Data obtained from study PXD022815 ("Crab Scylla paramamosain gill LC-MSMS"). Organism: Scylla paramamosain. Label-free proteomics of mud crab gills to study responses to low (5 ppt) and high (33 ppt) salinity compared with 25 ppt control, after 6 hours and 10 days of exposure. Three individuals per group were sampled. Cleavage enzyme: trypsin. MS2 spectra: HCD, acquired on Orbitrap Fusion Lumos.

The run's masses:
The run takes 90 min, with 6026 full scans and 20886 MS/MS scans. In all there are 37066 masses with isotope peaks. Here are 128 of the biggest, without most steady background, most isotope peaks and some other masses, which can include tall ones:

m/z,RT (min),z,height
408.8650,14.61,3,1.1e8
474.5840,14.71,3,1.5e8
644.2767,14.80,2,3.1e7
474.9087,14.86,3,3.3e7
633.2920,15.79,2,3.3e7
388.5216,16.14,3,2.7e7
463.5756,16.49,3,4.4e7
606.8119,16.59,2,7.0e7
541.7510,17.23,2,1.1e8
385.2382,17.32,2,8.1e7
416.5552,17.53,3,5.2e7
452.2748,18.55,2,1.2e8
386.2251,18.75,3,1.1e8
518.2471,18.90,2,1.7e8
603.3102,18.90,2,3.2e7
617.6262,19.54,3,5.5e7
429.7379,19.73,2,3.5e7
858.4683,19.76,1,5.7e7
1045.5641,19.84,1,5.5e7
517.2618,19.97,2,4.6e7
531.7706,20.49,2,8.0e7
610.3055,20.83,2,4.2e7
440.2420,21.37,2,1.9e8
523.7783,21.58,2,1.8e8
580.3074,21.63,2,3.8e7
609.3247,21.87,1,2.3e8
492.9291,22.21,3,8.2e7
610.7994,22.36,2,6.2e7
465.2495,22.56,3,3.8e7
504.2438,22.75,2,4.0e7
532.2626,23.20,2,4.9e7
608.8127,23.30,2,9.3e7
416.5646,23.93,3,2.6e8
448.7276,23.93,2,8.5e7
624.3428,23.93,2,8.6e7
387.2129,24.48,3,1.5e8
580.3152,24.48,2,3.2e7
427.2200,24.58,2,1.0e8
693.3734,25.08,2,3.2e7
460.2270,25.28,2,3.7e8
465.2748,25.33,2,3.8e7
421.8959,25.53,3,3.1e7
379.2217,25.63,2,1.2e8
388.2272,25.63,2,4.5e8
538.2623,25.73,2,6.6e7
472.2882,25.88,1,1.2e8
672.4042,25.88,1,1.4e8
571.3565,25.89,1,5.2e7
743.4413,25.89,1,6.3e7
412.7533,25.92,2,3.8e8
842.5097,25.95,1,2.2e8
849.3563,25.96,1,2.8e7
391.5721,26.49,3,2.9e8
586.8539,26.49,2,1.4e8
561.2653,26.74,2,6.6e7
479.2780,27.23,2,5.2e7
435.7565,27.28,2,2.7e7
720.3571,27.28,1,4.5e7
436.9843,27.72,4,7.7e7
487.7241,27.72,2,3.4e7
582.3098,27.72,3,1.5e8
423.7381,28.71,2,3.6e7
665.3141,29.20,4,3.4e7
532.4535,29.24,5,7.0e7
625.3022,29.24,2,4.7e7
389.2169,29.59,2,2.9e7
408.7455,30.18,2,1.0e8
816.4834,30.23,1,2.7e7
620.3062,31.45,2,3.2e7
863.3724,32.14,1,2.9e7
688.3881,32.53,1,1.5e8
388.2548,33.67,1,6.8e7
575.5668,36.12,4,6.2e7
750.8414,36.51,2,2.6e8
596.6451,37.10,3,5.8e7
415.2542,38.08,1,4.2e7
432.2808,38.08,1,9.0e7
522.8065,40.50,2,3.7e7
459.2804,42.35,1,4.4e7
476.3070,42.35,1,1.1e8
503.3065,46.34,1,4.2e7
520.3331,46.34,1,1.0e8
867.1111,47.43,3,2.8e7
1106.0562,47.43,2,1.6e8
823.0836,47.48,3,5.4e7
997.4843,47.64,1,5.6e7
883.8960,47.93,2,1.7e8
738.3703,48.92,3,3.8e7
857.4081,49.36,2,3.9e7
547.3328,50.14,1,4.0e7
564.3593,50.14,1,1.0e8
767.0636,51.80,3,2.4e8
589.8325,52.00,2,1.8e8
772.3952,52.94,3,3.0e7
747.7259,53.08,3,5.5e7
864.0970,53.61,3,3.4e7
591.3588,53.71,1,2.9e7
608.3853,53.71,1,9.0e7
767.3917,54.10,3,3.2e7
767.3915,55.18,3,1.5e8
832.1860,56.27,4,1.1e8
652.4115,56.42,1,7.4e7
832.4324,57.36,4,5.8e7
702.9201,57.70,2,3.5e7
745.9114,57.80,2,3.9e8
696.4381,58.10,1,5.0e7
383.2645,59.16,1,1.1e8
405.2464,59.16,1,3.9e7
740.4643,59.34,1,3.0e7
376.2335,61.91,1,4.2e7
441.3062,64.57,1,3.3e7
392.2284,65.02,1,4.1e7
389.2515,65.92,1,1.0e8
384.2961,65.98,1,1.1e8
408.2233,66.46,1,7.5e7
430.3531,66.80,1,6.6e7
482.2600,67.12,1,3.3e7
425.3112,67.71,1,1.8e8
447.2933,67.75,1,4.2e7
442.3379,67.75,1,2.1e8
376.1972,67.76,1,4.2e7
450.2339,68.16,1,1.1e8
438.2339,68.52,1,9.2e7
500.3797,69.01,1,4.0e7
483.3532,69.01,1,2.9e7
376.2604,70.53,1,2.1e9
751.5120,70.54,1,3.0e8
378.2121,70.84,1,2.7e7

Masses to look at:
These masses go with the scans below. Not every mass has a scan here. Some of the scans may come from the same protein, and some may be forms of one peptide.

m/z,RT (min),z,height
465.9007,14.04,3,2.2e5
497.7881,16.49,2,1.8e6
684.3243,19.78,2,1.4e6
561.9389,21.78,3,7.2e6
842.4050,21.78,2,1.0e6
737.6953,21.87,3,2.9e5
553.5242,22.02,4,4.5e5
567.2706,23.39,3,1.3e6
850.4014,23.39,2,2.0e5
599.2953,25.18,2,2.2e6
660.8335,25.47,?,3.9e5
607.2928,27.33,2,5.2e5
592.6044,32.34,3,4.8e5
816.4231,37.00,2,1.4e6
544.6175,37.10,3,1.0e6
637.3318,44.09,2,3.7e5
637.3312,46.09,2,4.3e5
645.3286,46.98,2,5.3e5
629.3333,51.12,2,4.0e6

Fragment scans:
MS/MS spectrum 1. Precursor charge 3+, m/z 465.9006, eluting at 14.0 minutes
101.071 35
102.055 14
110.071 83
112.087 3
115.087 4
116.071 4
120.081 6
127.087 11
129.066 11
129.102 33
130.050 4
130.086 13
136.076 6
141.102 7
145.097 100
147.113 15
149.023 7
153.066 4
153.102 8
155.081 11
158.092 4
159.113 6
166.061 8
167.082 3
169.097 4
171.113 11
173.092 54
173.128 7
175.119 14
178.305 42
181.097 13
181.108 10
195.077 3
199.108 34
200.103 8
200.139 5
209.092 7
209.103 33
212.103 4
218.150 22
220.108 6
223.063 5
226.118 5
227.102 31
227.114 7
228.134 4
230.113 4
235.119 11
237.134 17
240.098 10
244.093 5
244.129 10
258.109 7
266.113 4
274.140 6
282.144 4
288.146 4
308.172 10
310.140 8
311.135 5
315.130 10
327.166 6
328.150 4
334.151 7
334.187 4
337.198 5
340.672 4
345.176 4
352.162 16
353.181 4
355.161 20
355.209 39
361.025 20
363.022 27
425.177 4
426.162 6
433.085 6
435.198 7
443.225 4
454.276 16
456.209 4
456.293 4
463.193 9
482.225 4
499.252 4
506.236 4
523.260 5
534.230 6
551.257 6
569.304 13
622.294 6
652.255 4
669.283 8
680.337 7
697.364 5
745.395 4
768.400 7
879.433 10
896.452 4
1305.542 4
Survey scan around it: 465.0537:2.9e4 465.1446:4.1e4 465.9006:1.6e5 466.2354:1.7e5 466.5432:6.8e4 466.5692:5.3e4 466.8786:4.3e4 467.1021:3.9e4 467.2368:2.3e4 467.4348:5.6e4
Peptide call: TATPEQAQDVHAK
Confidence in the match: 99%
Competing matches: none in contention
From: Triosephosphate isomerase (A0A1L5YRA2)
Annotation: 101.071 = imm Q, 102.055 = imm E, 110.071 = imm H, 129.102 = y1-H2O, 130.086 = y1-NH3, 145.097 = a2, 147.113 = y1, 155.081 = b2-H2O, 173.092 = b2, 200.139 = y2-H2O, 218.150 = y2, 274.140 = b3, 308.172 = int VHA, 310.140 = int TPE-H2O, 315.130 = int AQD, 328.150 = int TPE, 337.198 = y3-H2O, 340.672 = y6-NH3++, 352.162 = int DVH, 353.181 = b4-H2O, 355.161 = int PEQ, 355.209 = y3, 454.276 = y4, 456.209 = int TPEQ, 482.225 = b5-H2O, 569.304 = y5, 669.283 = int PEQAQD, 680.337 = y6-NH3, 697.364 = y6, 768.400 = y7, 879.433 = y8-NH3, 896.452 = y8

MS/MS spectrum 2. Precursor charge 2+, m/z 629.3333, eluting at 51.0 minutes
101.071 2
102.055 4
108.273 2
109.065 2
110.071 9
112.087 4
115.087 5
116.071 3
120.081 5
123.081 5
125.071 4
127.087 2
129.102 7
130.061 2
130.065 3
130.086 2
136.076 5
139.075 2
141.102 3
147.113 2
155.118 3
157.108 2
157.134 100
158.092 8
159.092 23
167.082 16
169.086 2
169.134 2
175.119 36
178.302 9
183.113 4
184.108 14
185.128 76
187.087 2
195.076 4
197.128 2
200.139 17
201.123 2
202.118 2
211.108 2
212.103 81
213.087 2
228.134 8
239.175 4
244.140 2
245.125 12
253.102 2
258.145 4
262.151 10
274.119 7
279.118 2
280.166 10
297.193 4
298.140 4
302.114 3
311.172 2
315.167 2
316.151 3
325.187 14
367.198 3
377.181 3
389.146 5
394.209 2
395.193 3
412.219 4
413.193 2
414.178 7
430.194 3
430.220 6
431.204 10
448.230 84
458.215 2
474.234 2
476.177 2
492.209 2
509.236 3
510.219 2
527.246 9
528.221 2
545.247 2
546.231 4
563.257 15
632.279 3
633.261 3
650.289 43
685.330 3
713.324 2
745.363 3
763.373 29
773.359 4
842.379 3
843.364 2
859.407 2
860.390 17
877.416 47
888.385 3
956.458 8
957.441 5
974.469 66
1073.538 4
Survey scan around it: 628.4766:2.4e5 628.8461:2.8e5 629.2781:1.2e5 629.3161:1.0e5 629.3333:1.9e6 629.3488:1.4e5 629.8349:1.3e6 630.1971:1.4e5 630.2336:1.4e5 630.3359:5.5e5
Peptide call: ALVPNISDWSR
Confidence in the match: 99%
Competing matches: none in contention
From: Triosephosphate isomerase (A0A1L5YRA2)
Annotation: 112.087 = imm R-NH3, 157.108 = y1-H2O, 157.134 = a2, 158.092 = y1-NH3, 159.092 = imm W, 169.134 = int VP-CO, 175.119 = y1, 183.113 = int IS-H2O, 184.108 = int PN-CO, 185.128 = b2, 197.128 = int VP, 200.139 = int NI-CO, 201.123 = int IS, 212.103 = int PN, 228.134 = int NI, 244.140 = y2-H2O, 245.125 = y2-NH3, 262.151 = y2, 274.119 = int WS, 298.140 = int ISD-H2O, 302.114 = int DW, 311.172 = int VPN, 315.167 = int NIS, 316.151 = int ISD, 325.187 = int PNI, 389.146 = int SDW, 412.219 = int PNIS, 430.194 = int NISD, 430.220 = y3-H2O, 431.204 = y3-NH3, 448.230 = y3, 476.177 = int SDWS, 527.246 = int PNISD, 545.247 = y4-H2O, 546.231 = y4-NH3, 563.257 = y4, 632.279 = y5-H2O, 633.261 = y5-NH3, 650.289 = y5, 713.324 = int PNISDW, 745.363 = y6-H2O, 763.373 = y6, 859.407 = y7-H2O, 860.390 = y7-NH3, 877.416 = y7, 956.458 = y8-H2O, 957.441 = y8-NH3, 974.469 = y8, 1073.538 = y9

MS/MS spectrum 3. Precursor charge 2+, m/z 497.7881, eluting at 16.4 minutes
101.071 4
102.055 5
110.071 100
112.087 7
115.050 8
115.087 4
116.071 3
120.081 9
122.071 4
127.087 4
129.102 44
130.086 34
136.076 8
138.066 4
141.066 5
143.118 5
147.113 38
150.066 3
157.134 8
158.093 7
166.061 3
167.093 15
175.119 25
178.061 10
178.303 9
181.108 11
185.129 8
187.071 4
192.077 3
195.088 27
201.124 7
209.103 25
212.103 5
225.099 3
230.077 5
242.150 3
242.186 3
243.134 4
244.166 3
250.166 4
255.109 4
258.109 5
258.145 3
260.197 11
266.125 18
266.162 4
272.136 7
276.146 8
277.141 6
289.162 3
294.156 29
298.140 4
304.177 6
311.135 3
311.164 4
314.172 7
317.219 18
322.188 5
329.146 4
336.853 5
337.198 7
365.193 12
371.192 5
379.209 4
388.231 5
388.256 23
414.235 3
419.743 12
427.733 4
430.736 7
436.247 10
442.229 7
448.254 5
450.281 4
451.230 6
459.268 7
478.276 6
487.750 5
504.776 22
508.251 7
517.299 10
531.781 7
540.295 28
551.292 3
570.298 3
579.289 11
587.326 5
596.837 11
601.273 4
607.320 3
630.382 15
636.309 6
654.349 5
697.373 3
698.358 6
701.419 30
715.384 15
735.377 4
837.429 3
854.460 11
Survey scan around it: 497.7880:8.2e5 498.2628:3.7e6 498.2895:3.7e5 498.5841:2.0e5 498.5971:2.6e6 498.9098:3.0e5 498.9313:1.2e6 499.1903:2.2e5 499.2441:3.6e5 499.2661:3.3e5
Peptide call: VGHALEAGLK
Confidence in the match: 99%
Competing matches: none in contention
From: Triosephosphate isomerase (A0A1L5YRA2)
Annotation: 102.055 = imm E, 110.071 = imm H, 129.102 = a2, 130.086 = y1-NH3, 147.113 = y1, 157.134 = int AL-CO, 167.093 = int GH-CO, 181.108 = int HA-CO, 185.129 = int AL, 195.088 = int GH, 209.103 = int HA, 242.150 = int AGL, 242.186 = y2-H2O, 243.134 = int LE, 258.109 = int EAG, 260.197 = y2, 266.125 = int GHA, 266.162 = a3, 276.146 = b3-H2O, 294.156 = b3, 314.172 = int ALE, 317.219 = y3, 322.188 = int HAL, 337.198 = a4, 365.193 = b4, 371.192 = int LEAG, 379.209 = int GHAL, 388.256 = y4, 419.743 = y8++, 448.254 = y9++, 450.281 = a5, 451.230 = int HALE, 478.276 = b5, 517.299 = y5, 607.320 = b6, 630.382 = y6, 701.419 = y7, 735.377 = b8

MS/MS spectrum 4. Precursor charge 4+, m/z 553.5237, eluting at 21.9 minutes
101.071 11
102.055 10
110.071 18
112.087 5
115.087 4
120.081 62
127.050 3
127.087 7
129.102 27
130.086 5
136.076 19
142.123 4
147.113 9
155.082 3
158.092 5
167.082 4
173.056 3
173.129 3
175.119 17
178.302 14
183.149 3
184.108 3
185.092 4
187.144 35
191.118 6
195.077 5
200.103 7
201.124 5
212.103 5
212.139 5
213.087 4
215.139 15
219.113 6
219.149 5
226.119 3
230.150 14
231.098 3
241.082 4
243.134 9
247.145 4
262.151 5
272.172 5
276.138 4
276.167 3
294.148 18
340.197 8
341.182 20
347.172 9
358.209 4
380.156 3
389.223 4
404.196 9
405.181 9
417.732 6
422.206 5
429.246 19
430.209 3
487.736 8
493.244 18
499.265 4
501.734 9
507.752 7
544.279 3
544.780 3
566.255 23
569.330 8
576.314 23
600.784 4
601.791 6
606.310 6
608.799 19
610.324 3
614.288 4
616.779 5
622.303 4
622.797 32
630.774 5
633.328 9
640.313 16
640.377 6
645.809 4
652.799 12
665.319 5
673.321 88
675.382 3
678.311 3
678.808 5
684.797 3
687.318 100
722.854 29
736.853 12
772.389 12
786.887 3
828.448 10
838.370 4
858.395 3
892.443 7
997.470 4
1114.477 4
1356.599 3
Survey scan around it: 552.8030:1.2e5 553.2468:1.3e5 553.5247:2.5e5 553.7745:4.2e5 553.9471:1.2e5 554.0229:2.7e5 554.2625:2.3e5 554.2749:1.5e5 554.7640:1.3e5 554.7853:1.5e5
Peptide call: LEERESNRTEEVVFAQM[Oxidation]K
Confidence in the match: 99%
Competing matches: none in contention
From: Triosephosphate isomerase (A0A1L5YRA2)
Annotation: 101.071 = imm Q, 102.055 = imm E, 112.087 = imm R-NH3, 120.081 = imm F, 129.102 = y1-H2O, 130.086 = y1-NH3, 147.113 = y1, 215.139 = a2, 230.150 = y2-CH4SO, 243.134 = b2, 276.138 = y2-H2O, 294.148 = y2, 347.172 = int FAQ, 358.209 = y3-CH4SO, 404.196 = y3-H2O, 405.181 = y3-NH3, 422.206 = y3, 429.246 = y4-CH4SO, 493.244 = y4, 507.752 = b8++, 576.314 = y5-CH4SO, 614.288 = b10-NH3++, 622.797 = b10++, 640.313 = y5, 675.382 = y6-CH4SO, 678.311 = b11-H2O++, 678.808 = b11-NH3++, 687.318 = b11++, 736.853 = b12++, 858.395 = b7, 997.470 = b8-NH3, 1356.599 = b11-NH3

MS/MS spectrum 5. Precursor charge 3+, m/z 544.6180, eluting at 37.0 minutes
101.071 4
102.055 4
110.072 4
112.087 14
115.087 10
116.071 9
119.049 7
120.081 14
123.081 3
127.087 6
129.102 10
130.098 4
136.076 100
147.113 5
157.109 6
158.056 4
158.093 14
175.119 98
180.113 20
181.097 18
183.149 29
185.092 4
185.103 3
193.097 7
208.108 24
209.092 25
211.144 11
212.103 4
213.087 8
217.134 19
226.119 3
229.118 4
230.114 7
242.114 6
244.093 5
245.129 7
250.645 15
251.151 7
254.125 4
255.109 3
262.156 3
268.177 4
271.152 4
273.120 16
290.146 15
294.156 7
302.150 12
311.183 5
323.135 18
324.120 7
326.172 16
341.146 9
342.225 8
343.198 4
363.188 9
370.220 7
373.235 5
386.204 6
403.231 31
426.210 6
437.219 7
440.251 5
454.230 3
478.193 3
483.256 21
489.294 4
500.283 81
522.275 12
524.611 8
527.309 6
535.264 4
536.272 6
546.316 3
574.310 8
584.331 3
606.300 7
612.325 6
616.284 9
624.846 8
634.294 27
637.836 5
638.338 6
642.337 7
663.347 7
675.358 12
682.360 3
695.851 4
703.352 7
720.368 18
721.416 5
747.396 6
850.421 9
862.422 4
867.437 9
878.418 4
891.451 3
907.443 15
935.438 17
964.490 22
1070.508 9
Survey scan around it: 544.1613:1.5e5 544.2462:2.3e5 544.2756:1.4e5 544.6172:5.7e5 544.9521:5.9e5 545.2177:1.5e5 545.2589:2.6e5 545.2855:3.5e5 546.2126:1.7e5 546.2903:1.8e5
Peptide call: none found

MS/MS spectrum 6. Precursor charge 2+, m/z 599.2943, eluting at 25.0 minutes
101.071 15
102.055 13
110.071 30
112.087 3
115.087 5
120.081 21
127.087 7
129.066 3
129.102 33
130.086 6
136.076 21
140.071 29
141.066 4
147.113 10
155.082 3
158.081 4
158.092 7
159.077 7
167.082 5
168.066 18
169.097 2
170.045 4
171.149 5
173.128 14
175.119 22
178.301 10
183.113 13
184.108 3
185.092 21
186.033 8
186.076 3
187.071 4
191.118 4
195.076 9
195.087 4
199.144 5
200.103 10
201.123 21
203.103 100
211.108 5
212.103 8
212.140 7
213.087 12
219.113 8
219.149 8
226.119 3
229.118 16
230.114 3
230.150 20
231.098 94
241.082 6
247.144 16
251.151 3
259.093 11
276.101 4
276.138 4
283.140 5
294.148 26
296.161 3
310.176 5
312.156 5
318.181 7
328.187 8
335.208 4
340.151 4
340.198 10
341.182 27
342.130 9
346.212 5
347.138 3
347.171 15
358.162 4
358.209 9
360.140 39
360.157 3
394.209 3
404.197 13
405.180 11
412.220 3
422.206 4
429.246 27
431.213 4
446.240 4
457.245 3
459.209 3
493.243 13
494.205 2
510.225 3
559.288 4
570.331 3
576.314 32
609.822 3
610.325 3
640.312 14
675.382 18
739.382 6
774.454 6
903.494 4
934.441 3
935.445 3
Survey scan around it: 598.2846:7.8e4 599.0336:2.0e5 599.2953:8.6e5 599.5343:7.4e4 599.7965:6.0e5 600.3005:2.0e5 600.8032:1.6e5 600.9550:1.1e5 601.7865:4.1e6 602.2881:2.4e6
Against scan 4, the neutral mass is about 1013.49 Da lighter. Recurring here: that scan's y1, y2, y3, y4 and y5.
Peptide call: TEEVVFAQM[Oxidation]K
Confidence in the match: 99%
Competing matches: none in contention
From: Triosephosphate isomerase (A0A1L5YRA2)
Annotation: 101.071 = imm Q, 102.055 = imm E, 120.081 = imm F, 129.102 = y1-H2O, 130.086 = y1-NH3, 147.113 = y1, 203.103 = a2, 213.087 = b2-H2O, 230.150 = y2-CH4SO, 231.098 = b2, 276.138 = y2-H2O, 294.148 = y2, 310.176 = int EVV-H2O, 318.181 = int VFA, 328.187 = int EVV, 340.151 = int EEV-H2O, 342.130 = b3-H2O, 346.212 = int VVF, 347.138 = int AQM[Oxidation], 347.171 = int FAQ, 358.162 = int EEV, 358.209 = y3-CH4SO, 360.140 = b3, 404.197 = y3-H2O, 405.180 = y3-NH3, 422.206 = y3, 429.246 = y4-CH4SO, 431.213 = a4, 446.240 = int VFAQ, 459.209 = b4, 493.243 = y4, 494.205 = int FAQM[Oxidation], 576.314 = y5-CH4SO, 640.312 = y5, 675.382 = y6-CH4SO, 739.382 = y6, 774.454 = y7-CH4SO, 903.494 = y8-CH4SO

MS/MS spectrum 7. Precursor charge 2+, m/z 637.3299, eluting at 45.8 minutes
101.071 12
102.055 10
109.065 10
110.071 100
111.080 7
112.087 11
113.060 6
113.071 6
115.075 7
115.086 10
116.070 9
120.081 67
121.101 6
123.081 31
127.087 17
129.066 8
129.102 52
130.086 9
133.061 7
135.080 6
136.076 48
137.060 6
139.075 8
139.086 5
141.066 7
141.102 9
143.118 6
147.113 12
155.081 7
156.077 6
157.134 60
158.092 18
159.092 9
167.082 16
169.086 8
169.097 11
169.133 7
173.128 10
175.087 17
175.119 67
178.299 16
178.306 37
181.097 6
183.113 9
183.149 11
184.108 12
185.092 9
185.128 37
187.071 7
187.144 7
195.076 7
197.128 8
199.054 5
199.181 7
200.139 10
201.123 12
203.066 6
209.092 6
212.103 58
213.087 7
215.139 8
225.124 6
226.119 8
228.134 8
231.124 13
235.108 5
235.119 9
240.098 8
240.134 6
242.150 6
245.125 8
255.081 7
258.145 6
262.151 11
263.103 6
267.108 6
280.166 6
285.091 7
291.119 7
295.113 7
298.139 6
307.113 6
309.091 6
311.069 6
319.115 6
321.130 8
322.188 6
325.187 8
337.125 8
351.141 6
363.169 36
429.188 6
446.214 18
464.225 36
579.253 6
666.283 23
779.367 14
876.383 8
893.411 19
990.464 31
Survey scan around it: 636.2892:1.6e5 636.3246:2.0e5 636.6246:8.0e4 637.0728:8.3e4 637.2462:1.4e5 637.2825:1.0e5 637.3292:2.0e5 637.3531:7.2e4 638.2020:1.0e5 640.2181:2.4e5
Compared with scan 2, the neutral mass is about 15.99 Da heavier. Shared peaks include that scan's b2, y1 and y2. Shifted by that mass: that scan's y3 to 464.225, y4 to 579.253, y5 to 666.283, y6 to 779.367, y7 to 893.411.
Peptide call: ALVPNISDW[Oxidation]SR
Confidence in the match: 90%
Competing matches: none in contention
From: Triosephosphate isomerase (A0A1L5YRA2)
Annotation: 112.087 = imm R-NH3, 157.134 = a2, 158.092 = y1-NH3, 159.092 = imm W, 175.119 = y1, 185.128 = b2, 245.125 = y2-NH3, 262.151 = y2, 325.187 = int PNI, 446.214 = y3-H2O, 464.225 = y3, 579.253 = y4, 666.283 = y5, 779.367 = y6, 876.383 = y7-NH3, 893.411 = y7, 990.464 = y8

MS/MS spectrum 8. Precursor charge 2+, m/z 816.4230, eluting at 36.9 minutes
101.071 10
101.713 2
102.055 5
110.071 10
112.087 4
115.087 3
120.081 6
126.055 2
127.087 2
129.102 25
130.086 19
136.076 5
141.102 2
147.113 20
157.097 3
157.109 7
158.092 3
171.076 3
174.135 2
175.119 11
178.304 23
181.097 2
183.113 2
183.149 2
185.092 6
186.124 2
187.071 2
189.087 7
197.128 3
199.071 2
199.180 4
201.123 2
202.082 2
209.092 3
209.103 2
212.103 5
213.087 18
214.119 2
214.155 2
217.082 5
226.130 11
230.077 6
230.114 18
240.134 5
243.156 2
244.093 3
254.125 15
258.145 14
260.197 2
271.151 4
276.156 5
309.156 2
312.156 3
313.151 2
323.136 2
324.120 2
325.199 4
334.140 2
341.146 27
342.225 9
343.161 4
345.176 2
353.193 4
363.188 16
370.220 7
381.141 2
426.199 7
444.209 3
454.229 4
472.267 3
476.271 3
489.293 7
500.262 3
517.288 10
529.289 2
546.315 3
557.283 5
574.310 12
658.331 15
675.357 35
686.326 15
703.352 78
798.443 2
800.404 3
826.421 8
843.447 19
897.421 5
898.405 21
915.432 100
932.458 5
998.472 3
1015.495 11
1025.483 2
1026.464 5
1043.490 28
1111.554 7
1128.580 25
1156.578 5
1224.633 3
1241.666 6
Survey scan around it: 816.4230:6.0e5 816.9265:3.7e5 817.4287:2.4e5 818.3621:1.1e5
Peptide call: RNVFGEPDQLISEK
Confidence in the match: 99%
Competing matches: none in contention
From: Triosephosphate isomerase (A0A1L5YRA2)
Annotation: 101.071 = imm Q, 102.055 = imm E, 112.087 = imm R-NH3, 120.081 = imm F, 129.102 = y1-H2O, 130.086 = y1-NH3, 147.113 = y1, 183.113 = int IS-H2O, 185.092 = int PD-CO, 186.124 = int NV-CO, 187.071 = int GE, 189.087 = int SE-CO, 199.071 = int SE-H2O, 201.123 = int IS, 213.087 = int PD, 214.119 = int NV, 217.082 = int SE, 243.156 = a2, 244.093 = int DQ, 254.125 = b2-NH3, 258.145 = y2-H2O, 271.151 = b2, 276.156 = y2, 334.140 = int FGE, 341.146 = int PDQ, 342.225 = a3, 345.176 = y3-H2O, 353.193 = b3-NH3, 363.188 = y3, 370.220 = b3, 454.229 = int PDQL, 476.271 = y4, 489.293 = a4, 500.262 = b4-NH3, 517.288 = b4, 546.315 = a5, 557.283 = b5-NH3, 574.310 = b5, 675.357 = a6, 686.326 = b6-NH3, 703.352 = b6, 800.404 = b7, 897.421 = b8-H2O, 898.405 = b8-NH3, 915.432 = b8, 1015.495 = a9, 1025.483 = b9-H2O, 1026.464 = b9-NH3, 1043.490 = b9, 1128.580 = a10, 1156.578 = b10

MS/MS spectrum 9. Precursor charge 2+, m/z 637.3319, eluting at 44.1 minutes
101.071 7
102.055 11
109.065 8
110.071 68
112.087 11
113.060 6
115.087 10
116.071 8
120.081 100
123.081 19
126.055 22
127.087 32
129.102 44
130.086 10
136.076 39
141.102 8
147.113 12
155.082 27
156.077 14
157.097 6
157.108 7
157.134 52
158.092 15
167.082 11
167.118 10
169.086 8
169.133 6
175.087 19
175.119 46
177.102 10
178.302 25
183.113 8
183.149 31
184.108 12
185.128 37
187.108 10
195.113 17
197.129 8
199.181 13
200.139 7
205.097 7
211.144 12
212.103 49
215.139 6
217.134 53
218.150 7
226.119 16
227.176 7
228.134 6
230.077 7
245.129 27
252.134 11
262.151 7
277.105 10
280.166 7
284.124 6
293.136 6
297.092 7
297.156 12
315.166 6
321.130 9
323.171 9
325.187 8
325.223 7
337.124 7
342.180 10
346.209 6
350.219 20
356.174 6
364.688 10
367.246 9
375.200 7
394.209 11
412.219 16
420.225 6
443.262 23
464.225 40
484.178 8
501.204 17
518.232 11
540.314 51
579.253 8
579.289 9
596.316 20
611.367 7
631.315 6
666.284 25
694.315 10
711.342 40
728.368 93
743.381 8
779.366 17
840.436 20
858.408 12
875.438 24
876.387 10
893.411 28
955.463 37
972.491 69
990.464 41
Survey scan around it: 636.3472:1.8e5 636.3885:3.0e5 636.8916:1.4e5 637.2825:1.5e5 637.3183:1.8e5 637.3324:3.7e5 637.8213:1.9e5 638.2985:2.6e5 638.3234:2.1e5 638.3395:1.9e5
Same precursor as scan 7, but 2 min earlier. Recurring here: that scan's y1, y2, y3, y4, y5, y6, y7 and y8.
Peptide call: ALVPNISDW[Oxidation]SR
Confidence in the match: 90%
Competing matches: none in contention
From: Triosephosphate isomerase (A0A1L5YRA2)
Annotation: 112.087 = imm R-NH3, 157.108 = y1-H2O, 157.134 = a2, 158.092 = y1-NH3, 167.118 = b2-H2O, 175.119 = y1, 185.128 = b2, 262.151 = y2, 464.225 = y3, 579.253 = y4, 666.284 = y5, 779.366 = y6, 876.387 = y7-NH3, 893.411 = y7, 990.464 = y8

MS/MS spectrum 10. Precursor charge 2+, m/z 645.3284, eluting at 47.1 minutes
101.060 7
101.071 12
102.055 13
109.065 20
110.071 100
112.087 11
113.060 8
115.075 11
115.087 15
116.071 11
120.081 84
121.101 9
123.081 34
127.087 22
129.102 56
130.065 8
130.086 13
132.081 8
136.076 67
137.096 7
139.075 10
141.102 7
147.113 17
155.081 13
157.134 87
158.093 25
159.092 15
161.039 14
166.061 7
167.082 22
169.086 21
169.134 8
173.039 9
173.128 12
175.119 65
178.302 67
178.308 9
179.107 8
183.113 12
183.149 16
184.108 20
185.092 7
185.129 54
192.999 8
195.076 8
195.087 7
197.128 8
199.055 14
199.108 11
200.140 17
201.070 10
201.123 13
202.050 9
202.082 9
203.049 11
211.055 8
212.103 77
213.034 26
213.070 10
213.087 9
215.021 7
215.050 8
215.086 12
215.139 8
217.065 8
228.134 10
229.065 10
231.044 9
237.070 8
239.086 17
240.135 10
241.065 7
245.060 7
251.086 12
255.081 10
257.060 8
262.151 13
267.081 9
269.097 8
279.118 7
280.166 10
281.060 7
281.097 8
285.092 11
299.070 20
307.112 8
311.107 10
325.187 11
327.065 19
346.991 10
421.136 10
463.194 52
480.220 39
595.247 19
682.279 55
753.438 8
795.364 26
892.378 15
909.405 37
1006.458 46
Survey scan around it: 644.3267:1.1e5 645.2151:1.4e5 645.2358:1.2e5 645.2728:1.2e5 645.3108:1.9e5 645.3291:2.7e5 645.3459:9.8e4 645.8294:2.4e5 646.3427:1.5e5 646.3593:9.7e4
Against scan 2, the neutral mass is about 31.99 Da heavier. The peaks in common include scan 2's b2, y1 and y2. Moved by the same mass: scan 2's y3 to 480.220, y4 to 595.247, y5 to 682.279, y6 to 795.364, y7 to 909.405.
Peptide call: ALVPNISDW[Dioxidation]SR
Confidence in the match: 90%
Competing matches: none in contention
From: Triosephosphate isomerase (A0A1L5YRA2)
Annotation: 112.087 = imm R-NH3, 157.134 = a2, 158.093 = y1-NH3, 159.092 = imm W, 175.119 = y1, 185.129 = b2, 262.151 = y2, 325.187 = int PNI, 421.136 = int SDW[Dioxidation], 463.194 = y3-NH3, 480.220 = y3, 595.247 = y4, 682.279 = y5, 795.364 = y6, 892.378 = y7-NH3, 909.405 = y7, 1006.458 = y8

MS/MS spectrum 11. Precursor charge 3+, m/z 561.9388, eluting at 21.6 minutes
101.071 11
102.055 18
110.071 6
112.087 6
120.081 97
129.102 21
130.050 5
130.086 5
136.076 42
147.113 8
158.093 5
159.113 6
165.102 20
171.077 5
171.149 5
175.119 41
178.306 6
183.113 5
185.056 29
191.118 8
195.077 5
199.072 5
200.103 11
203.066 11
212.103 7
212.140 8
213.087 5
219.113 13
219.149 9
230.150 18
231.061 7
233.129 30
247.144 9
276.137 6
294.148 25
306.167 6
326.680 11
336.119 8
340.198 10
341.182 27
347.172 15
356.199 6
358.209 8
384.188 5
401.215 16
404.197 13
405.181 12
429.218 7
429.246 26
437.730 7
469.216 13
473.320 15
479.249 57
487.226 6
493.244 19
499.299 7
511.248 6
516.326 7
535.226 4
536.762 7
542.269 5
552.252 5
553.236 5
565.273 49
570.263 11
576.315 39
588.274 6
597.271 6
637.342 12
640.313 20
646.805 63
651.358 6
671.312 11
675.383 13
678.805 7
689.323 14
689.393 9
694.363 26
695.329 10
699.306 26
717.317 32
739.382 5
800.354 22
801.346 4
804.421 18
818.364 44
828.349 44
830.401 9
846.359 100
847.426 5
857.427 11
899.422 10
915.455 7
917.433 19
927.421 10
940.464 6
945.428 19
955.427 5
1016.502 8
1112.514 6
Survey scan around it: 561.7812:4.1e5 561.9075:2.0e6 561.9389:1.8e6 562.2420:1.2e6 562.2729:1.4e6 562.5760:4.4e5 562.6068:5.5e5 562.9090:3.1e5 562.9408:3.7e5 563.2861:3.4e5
Against scan 6, this peptide measures about 486.22 Da heavier. The peaks in common include scan 6's y1, y2, y4, y5 and y6. Moved by the same mass: scan 6's b2 to 717.317 (b6 here), b3 to 846.359 (b7 here), b4 to 945.428 (b8 here).
Peptide call: ESNRTEEVVFAQM[Oxidation]K
Confidence in the match: 99%
Competing matches: none in contention
From: Triosephosphate isomerase (A0A1L5YRA2)
Annotation: 101.071 = imm Q, 102.055 = a1, 112.087 = imm R-NH3, 120.081 = imm F, 129.102 = y1-H2O, 130.086 = y1-NH3, 147.113 = y1, 199.072 = b2-H2O, 230.150 = y2-CH4SO, 276.137 = y2-H2O, 294.148 = y2, 347.172 = int FAQ, 358.209 = y3-CH4SO, 404.197 = y3-H2O, 405.181 = y3-NH3, 429.246 = y4-CH4SO, 469.216 = b4-H2O, 487.226 = b4, 493.244 = y4, 570.263 = b5-H2O, 576.315 = y5-CH4SO, 588.274 = b5, 640.313 = y5, 675.383 = y6-CH4SO, 689.323 = a6, 699.306 = b6-H2O, 717.317 = b6, 739.382 = y6, 818.364 = a7, 828.349 = b7-H2O, 846.359 = b7, 917.433 = a8, 927.421 = b8-H2O, 945.428 = b8

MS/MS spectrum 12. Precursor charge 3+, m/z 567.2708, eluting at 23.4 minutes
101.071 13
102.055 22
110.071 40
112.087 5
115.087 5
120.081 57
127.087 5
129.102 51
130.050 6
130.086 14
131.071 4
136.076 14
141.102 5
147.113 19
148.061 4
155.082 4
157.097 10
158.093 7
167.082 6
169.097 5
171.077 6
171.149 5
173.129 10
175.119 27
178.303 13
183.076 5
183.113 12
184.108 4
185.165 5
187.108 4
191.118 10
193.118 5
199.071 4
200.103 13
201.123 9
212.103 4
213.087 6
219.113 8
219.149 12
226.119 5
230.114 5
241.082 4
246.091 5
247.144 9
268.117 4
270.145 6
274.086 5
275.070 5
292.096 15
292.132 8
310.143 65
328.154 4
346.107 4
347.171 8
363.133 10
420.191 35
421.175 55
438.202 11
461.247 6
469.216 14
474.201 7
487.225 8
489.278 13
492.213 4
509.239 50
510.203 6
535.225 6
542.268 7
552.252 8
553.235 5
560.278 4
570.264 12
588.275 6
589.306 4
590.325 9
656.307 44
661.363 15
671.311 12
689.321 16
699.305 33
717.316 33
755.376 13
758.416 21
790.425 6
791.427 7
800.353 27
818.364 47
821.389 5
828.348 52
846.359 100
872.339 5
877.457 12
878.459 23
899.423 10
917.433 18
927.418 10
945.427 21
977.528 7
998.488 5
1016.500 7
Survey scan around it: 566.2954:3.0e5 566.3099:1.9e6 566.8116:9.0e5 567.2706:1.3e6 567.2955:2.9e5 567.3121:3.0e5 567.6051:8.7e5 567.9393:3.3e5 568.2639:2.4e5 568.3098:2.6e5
Relative to scan 11, the neutral mass is about 16.00 Da heavier. The peaks in common include scan 11's b4, b5, b6, b7, b8 and y1. Moved by the same mass: that scan's y2 to 310.143, y4 to 509.239, y5 to 656.307, y6 to 755.376.
Peptide call: ESNRTEEVVFAQM[Dioxidation]K
Confidence in the match: 90%
Competing matches: none in contention
From: Triosephosphate isomerase (A0A1L5YRA2)
Annotation: 101.071 = imm Q, 102.055 = a1, 112.087 = imm R-NH3, 120.081 = imm F, 129.102 = y1-H2O, 130.086 = y1-NH3, 147.113 = y1, 191.118 = int FA-CO, 199.071 = b2-H2O, 200.103 = int AQ, 219.113 = int FA, 219.149 = int VF-CO, 247.144 = int VF, 292.096 = int QM[Dioxidation], 292.132 = y2-H2O, 310.143 = y2, 347.171 = int FAQ, 363.133 = int AQM[Dioxidation], 420.191 = y3-H2O, 421.175 = y3-NH3, 438.202 = y3, 469.216 = b4-H2O, 487.225 = b4, 492.213 = y4-NH3, 509.239 = y4, 510.203 = int FAQM[Dioxidation], 560.278 = a5, 570.264 = b5-H2O, 588.275 = b5, 656.307 = y5, 689.321 = a6, 699.305 = b6-H2O, 717.316 = b6, 755.376 = y6, 818.364 = a7, 828.348 = b7-H2O, 846.359 = b7, 917.433 = a8, 927.418 = b8-H2O, 945.427 = b8

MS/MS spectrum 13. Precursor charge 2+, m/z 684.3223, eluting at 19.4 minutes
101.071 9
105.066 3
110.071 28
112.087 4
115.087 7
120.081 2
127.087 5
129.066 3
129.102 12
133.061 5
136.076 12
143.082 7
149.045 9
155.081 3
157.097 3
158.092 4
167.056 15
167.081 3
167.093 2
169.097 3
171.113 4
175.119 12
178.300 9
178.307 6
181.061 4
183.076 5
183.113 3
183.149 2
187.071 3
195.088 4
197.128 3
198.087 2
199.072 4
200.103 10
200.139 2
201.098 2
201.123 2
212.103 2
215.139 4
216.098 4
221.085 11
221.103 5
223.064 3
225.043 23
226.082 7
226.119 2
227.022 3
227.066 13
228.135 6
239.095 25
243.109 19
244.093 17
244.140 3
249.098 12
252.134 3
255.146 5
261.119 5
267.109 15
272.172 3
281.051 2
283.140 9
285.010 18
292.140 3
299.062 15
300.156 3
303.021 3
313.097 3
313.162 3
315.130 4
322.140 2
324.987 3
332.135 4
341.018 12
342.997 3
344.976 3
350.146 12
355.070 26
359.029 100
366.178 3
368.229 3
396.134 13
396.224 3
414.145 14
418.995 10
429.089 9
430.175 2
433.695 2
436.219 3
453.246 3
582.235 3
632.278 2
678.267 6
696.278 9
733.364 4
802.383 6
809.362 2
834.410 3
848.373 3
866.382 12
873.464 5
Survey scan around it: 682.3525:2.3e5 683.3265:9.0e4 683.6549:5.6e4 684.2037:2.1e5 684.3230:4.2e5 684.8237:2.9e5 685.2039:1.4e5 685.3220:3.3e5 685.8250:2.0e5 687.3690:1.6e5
Peptide call: EHM[Oxidation]PANIGVAAQN
Confidence in the match: 99%
Competing matches: none in contention
From: Triosephosphate isomerase (A0A1L5YRA2)
Annotation: 101.071 = imm Q, 110.071 = imm H, 133.061 = y1, 243.109 = y2-H2O, 244.093 = y2-NH3, 249.098 = b2-H2O, 261.119 = y2, 267.109 = b2, 315.130 = y3-NH3, 350.146 = b3-CH4SO, 396.134 = b3-H2O, 414.145 = b3, 433.695 = b8++, 582.235 = b5, 632.278 = b6-CH4SO, 678.267 = b6-H2O, 696.278 = b6, 802.383 = b8-CH4SO, 809.362 = b7, 848.373 = b8-H2O, 866.382 = b8

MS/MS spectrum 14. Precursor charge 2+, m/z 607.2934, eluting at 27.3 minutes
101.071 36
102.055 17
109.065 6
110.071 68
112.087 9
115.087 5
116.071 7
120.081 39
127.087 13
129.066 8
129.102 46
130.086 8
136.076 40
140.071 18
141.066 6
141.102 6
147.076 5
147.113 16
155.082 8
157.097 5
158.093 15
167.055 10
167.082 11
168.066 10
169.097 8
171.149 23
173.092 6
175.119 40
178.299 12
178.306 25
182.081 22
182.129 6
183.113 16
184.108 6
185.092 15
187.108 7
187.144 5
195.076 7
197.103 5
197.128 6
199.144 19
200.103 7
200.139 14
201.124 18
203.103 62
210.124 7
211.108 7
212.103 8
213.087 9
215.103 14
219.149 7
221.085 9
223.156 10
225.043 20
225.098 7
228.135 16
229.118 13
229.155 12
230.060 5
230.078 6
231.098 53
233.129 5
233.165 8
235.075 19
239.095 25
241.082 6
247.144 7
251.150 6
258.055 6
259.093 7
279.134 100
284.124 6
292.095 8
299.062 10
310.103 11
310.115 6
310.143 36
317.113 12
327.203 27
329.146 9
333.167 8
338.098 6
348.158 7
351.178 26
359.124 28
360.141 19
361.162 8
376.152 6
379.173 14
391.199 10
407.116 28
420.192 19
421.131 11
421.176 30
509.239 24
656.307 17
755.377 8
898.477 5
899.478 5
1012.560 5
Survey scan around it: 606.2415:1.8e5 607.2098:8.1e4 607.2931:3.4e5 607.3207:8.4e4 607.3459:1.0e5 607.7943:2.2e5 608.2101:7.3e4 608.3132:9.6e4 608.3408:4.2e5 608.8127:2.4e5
Against scan 12, this peptide measures about 486.22 Da lighter. Shared peaks include scan 12's y1, y2, y4, y5 and y6. Shifted by that mass: that scan's b6 to 231.098 (b2 here), b7 to 360.141 (b3 here).
Peptide call: TEEVVFAQM[Dioxidation]K
Confidence in the match: 90%
Competing matches: none in contention
From: Triosephosphate isomerase (A0A1L5YRA2)
Annotation: 101.071 = imm Q, 102.055 = imm E, 120.081 = imm F, 129.102 = y1-H2O, 130.086 = y1-NH3, 147.113 = y1, 203.103 = a2, 213.087 = b2-H2O, 231.098 = b2, 310.143 = y2, 360.141 = b3, 420.192 = y3-H2O, 421.176 = y3-NH3, 509.239 = y4, 656.307 = y5, 755.377 = y6

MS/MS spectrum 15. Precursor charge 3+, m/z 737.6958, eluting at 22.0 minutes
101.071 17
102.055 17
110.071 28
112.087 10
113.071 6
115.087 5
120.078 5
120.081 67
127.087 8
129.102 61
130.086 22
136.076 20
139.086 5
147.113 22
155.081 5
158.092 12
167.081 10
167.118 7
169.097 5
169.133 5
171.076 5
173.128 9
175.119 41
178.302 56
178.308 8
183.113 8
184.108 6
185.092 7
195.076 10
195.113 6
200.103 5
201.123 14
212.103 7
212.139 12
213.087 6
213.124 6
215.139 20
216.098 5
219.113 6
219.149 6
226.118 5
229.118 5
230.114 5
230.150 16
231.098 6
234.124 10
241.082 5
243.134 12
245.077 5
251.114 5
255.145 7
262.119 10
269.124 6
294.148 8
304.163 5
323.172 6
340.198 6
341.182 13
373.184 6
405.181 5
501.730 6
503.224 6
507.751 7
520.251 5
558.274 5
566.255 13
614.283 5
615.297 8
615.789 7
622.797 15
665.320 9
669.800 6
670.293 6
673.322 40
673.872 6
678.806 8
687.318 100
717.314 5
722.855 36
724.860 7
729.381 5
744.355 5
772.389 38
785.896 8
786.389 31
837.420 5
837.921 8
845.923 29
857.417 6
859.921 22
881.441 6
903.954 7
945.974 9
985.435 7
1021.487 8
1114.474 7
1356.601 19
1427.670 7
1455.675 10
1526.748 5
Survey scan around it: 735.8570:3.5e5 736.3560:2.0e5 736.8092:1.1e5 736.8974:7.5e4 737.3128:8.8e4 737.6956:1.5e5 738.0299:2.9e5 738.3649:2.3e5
The same neutral mass as scan 4, at another charge and at about the same time. Shared peaks include that scan's b2, b8++, b10++, b11++, y1 and y2.
Peptide call: LEERESNRTEEVVFAQM[Oxidation]K
Confidence in the match: 99%
Competing matches: none in contention
From: Triosephosphate isomerase (A0A1L5YRA2)
Annotation: 101.071 = imm Q, 102.055 = imm E, 112.087 = imm R-NH3, 120.081 = imm F, 129.102 = y1-H2O, 130.086 = y1-NH3, 147.113 = y1, 215.139 = a2, 230.150 = y2-CH4SO, 243.134 = b2, 294.148 = y2, 373.184 = int RES, 405.181 = y3-NH3, 507.751 = b8++, 558.274 = b9++, 614.283 = b10-NH3++, 622.797 = b10++, 678.806 = b11-NH3++, 687.318 = b11++, 744.355 = b6, 786.389 = b13++, 859.921 = b14++, 1356.601 = b11-NH3, 1455.675 = b12-NH3

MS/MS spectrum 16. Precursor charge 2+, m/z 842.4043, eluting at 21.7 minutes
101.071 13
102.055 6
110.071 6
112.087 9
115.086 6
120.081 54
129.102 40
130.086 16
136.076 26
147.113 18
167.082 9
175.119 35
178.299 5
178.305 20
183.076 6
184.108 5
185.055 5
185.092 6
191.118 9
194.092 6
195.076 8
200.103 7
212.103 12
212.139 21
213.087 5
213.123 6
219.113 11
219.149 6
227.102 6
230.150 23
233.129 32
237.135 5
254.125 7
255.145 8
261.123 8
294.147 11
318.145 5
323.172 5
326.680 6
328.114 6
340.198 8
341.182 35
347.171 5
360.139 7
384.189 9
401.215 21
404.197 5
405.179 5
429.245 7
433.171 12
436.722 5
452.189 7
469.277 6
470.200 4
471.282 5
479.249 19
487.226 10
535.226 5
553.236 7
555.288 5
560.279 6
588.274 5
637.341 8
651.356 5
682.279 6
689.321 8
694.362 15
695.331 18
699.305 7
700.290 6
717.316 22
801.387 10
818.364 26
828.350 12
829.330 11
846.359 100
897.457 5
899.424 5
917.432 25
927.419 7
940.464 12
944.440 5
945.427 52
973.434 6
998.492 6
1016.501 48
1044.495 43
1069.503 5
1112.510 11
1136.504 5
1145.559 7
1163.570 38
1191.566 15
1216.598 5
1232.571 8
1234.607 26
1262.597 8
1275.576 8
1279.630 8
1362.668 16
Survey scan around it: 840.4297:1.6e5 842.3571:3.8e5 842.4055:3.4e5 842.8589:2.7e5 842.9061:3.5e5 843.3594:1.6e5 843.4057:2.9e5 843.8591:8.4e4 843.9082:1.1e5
The same neutral mass as scan 11, in a different charge state and at about the same time. The peaks in common include that scan's b4, b5, b6, b7, b8, y1 and y2.
Peptide call: ESNRTEEVVFAQM[Oxidation]K
Confidence in the match: 99%
Competing matches: none in contention
From: Triosephosphate isomerase (A0A1L5YRA2)
Annotation: 101.071 = imm Q, 102.055 = a1, 112.087 = imm R-NH3, 120.081 = imm F, 129.102 = y1-H2O, 130.086 = y1-NH3, 147.113 = y1, 230.150 = y2-CH4SO, 294.147 = y2, 347.171 = int FAQ, 360.139 = int TEE, 404.197 = y3-H2O, 405.179 = y3-NH3, 429.245 = y4-CH4SO, 470.200 = b4-NH3, 487.226 = b4, 560.279 = a5, 588.274 = b5, 689.321 = a6, 699.305 = b6-H2O, 700.290 = b6-NH3, 717.316 = b6, 818.364 = a7, 828.350 = b7-H2O, 829.330 = b7-NH3, 846.359 = b7, 917.432 = a8, 927.419 = b8-H2O, 945.427 = b8, 1016.501 = a9, 1044.495 = b9, 1163.570 = a10, 1191.566 = b10, 1234.607 = a11, 1262.597 = b11

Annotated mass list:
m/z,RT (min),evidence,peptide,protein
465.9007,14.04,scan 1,TATPEQAQDVHAK,Triosephosphate isomerase (A0A1L5YRA2)
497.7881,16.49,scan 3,VGHALEAGLK,Triosephosphate isomerase (A0A1L5YRA2)
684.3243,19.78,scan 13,EHM[Oxidation]PANIGVAAQN,Triosephosphate isomerase (A0A1L5YRA2)
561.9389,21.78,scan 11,ESNRTEEVVFAQM[Oxidation]K,Triosephosphate isomerase (A0A1L5YRA2)
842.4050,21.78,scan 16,ESNRTEEVVFAQM[Oxidation]K,Triosephosphate isomerase (A0A1L5YRA2)
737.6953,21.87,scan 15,LEERESNRTEEVVFAQM[Oxidation]K,Triosephosphate isomerase (A0A1L5YRA2)
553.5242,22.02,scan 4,LEERESNRTEEVVFAQM[Oxidation]K,Triosephosphate isomerase (A0A1L5YRA2)
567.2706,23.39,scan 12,ESNRTEEVVFAQM[Dioxidation]K,Triosephosphate isomerase (A0A1L5YRA2)
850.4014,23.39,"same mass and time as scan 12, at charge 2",ESNRTEEVVFAQM[Dioxidation]K,Triosephosphate isomerase (A0A1L5YRA2)
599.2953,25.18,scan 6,TEEVVFAQM[Oxidation]K,Triosephosphate isomerase (A0A1L5YRA2)
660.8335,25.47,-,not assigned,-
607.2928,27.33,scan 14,TEEVVFAQM[Dioxidation]K,Triosephosphate isomerase (A0A1L5YRA2)
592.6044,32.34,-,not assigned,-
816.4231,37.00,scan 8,RNVFGEPDQLISEK,Triosephosphate isomerase (A0A1L5YRA2)
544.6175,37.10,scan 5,not assigned,-
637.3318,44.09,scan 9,ALVPNISDW[Oxidation]SR,Triosephosphate isomerase (A0A1L5YRA2)
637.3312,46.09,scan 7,ALVPNISDW[Oxidation]SR,Triosephosphate isomerase (A0A1L5YRA2)
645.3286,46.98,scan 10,ALVPNISDW[Dioxidation]SR,Triosephosphate isomerase (A0A1L5YRA2)
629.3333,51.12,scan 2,ALVPNISDWSR,Triosephosphate isomerase (A0A1L5YRA2)

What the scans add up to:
- Scans 1, 2, 3, 4, 6, 7, 8, 9, 10, 11, 12, 13, 14, 15 and 16: 8 peptides of Triosephosphate isomerase (A0A1L5YRA2). These scans cover residues 53-65, 99-122, 131-159 and 175-187 of its 248 residues.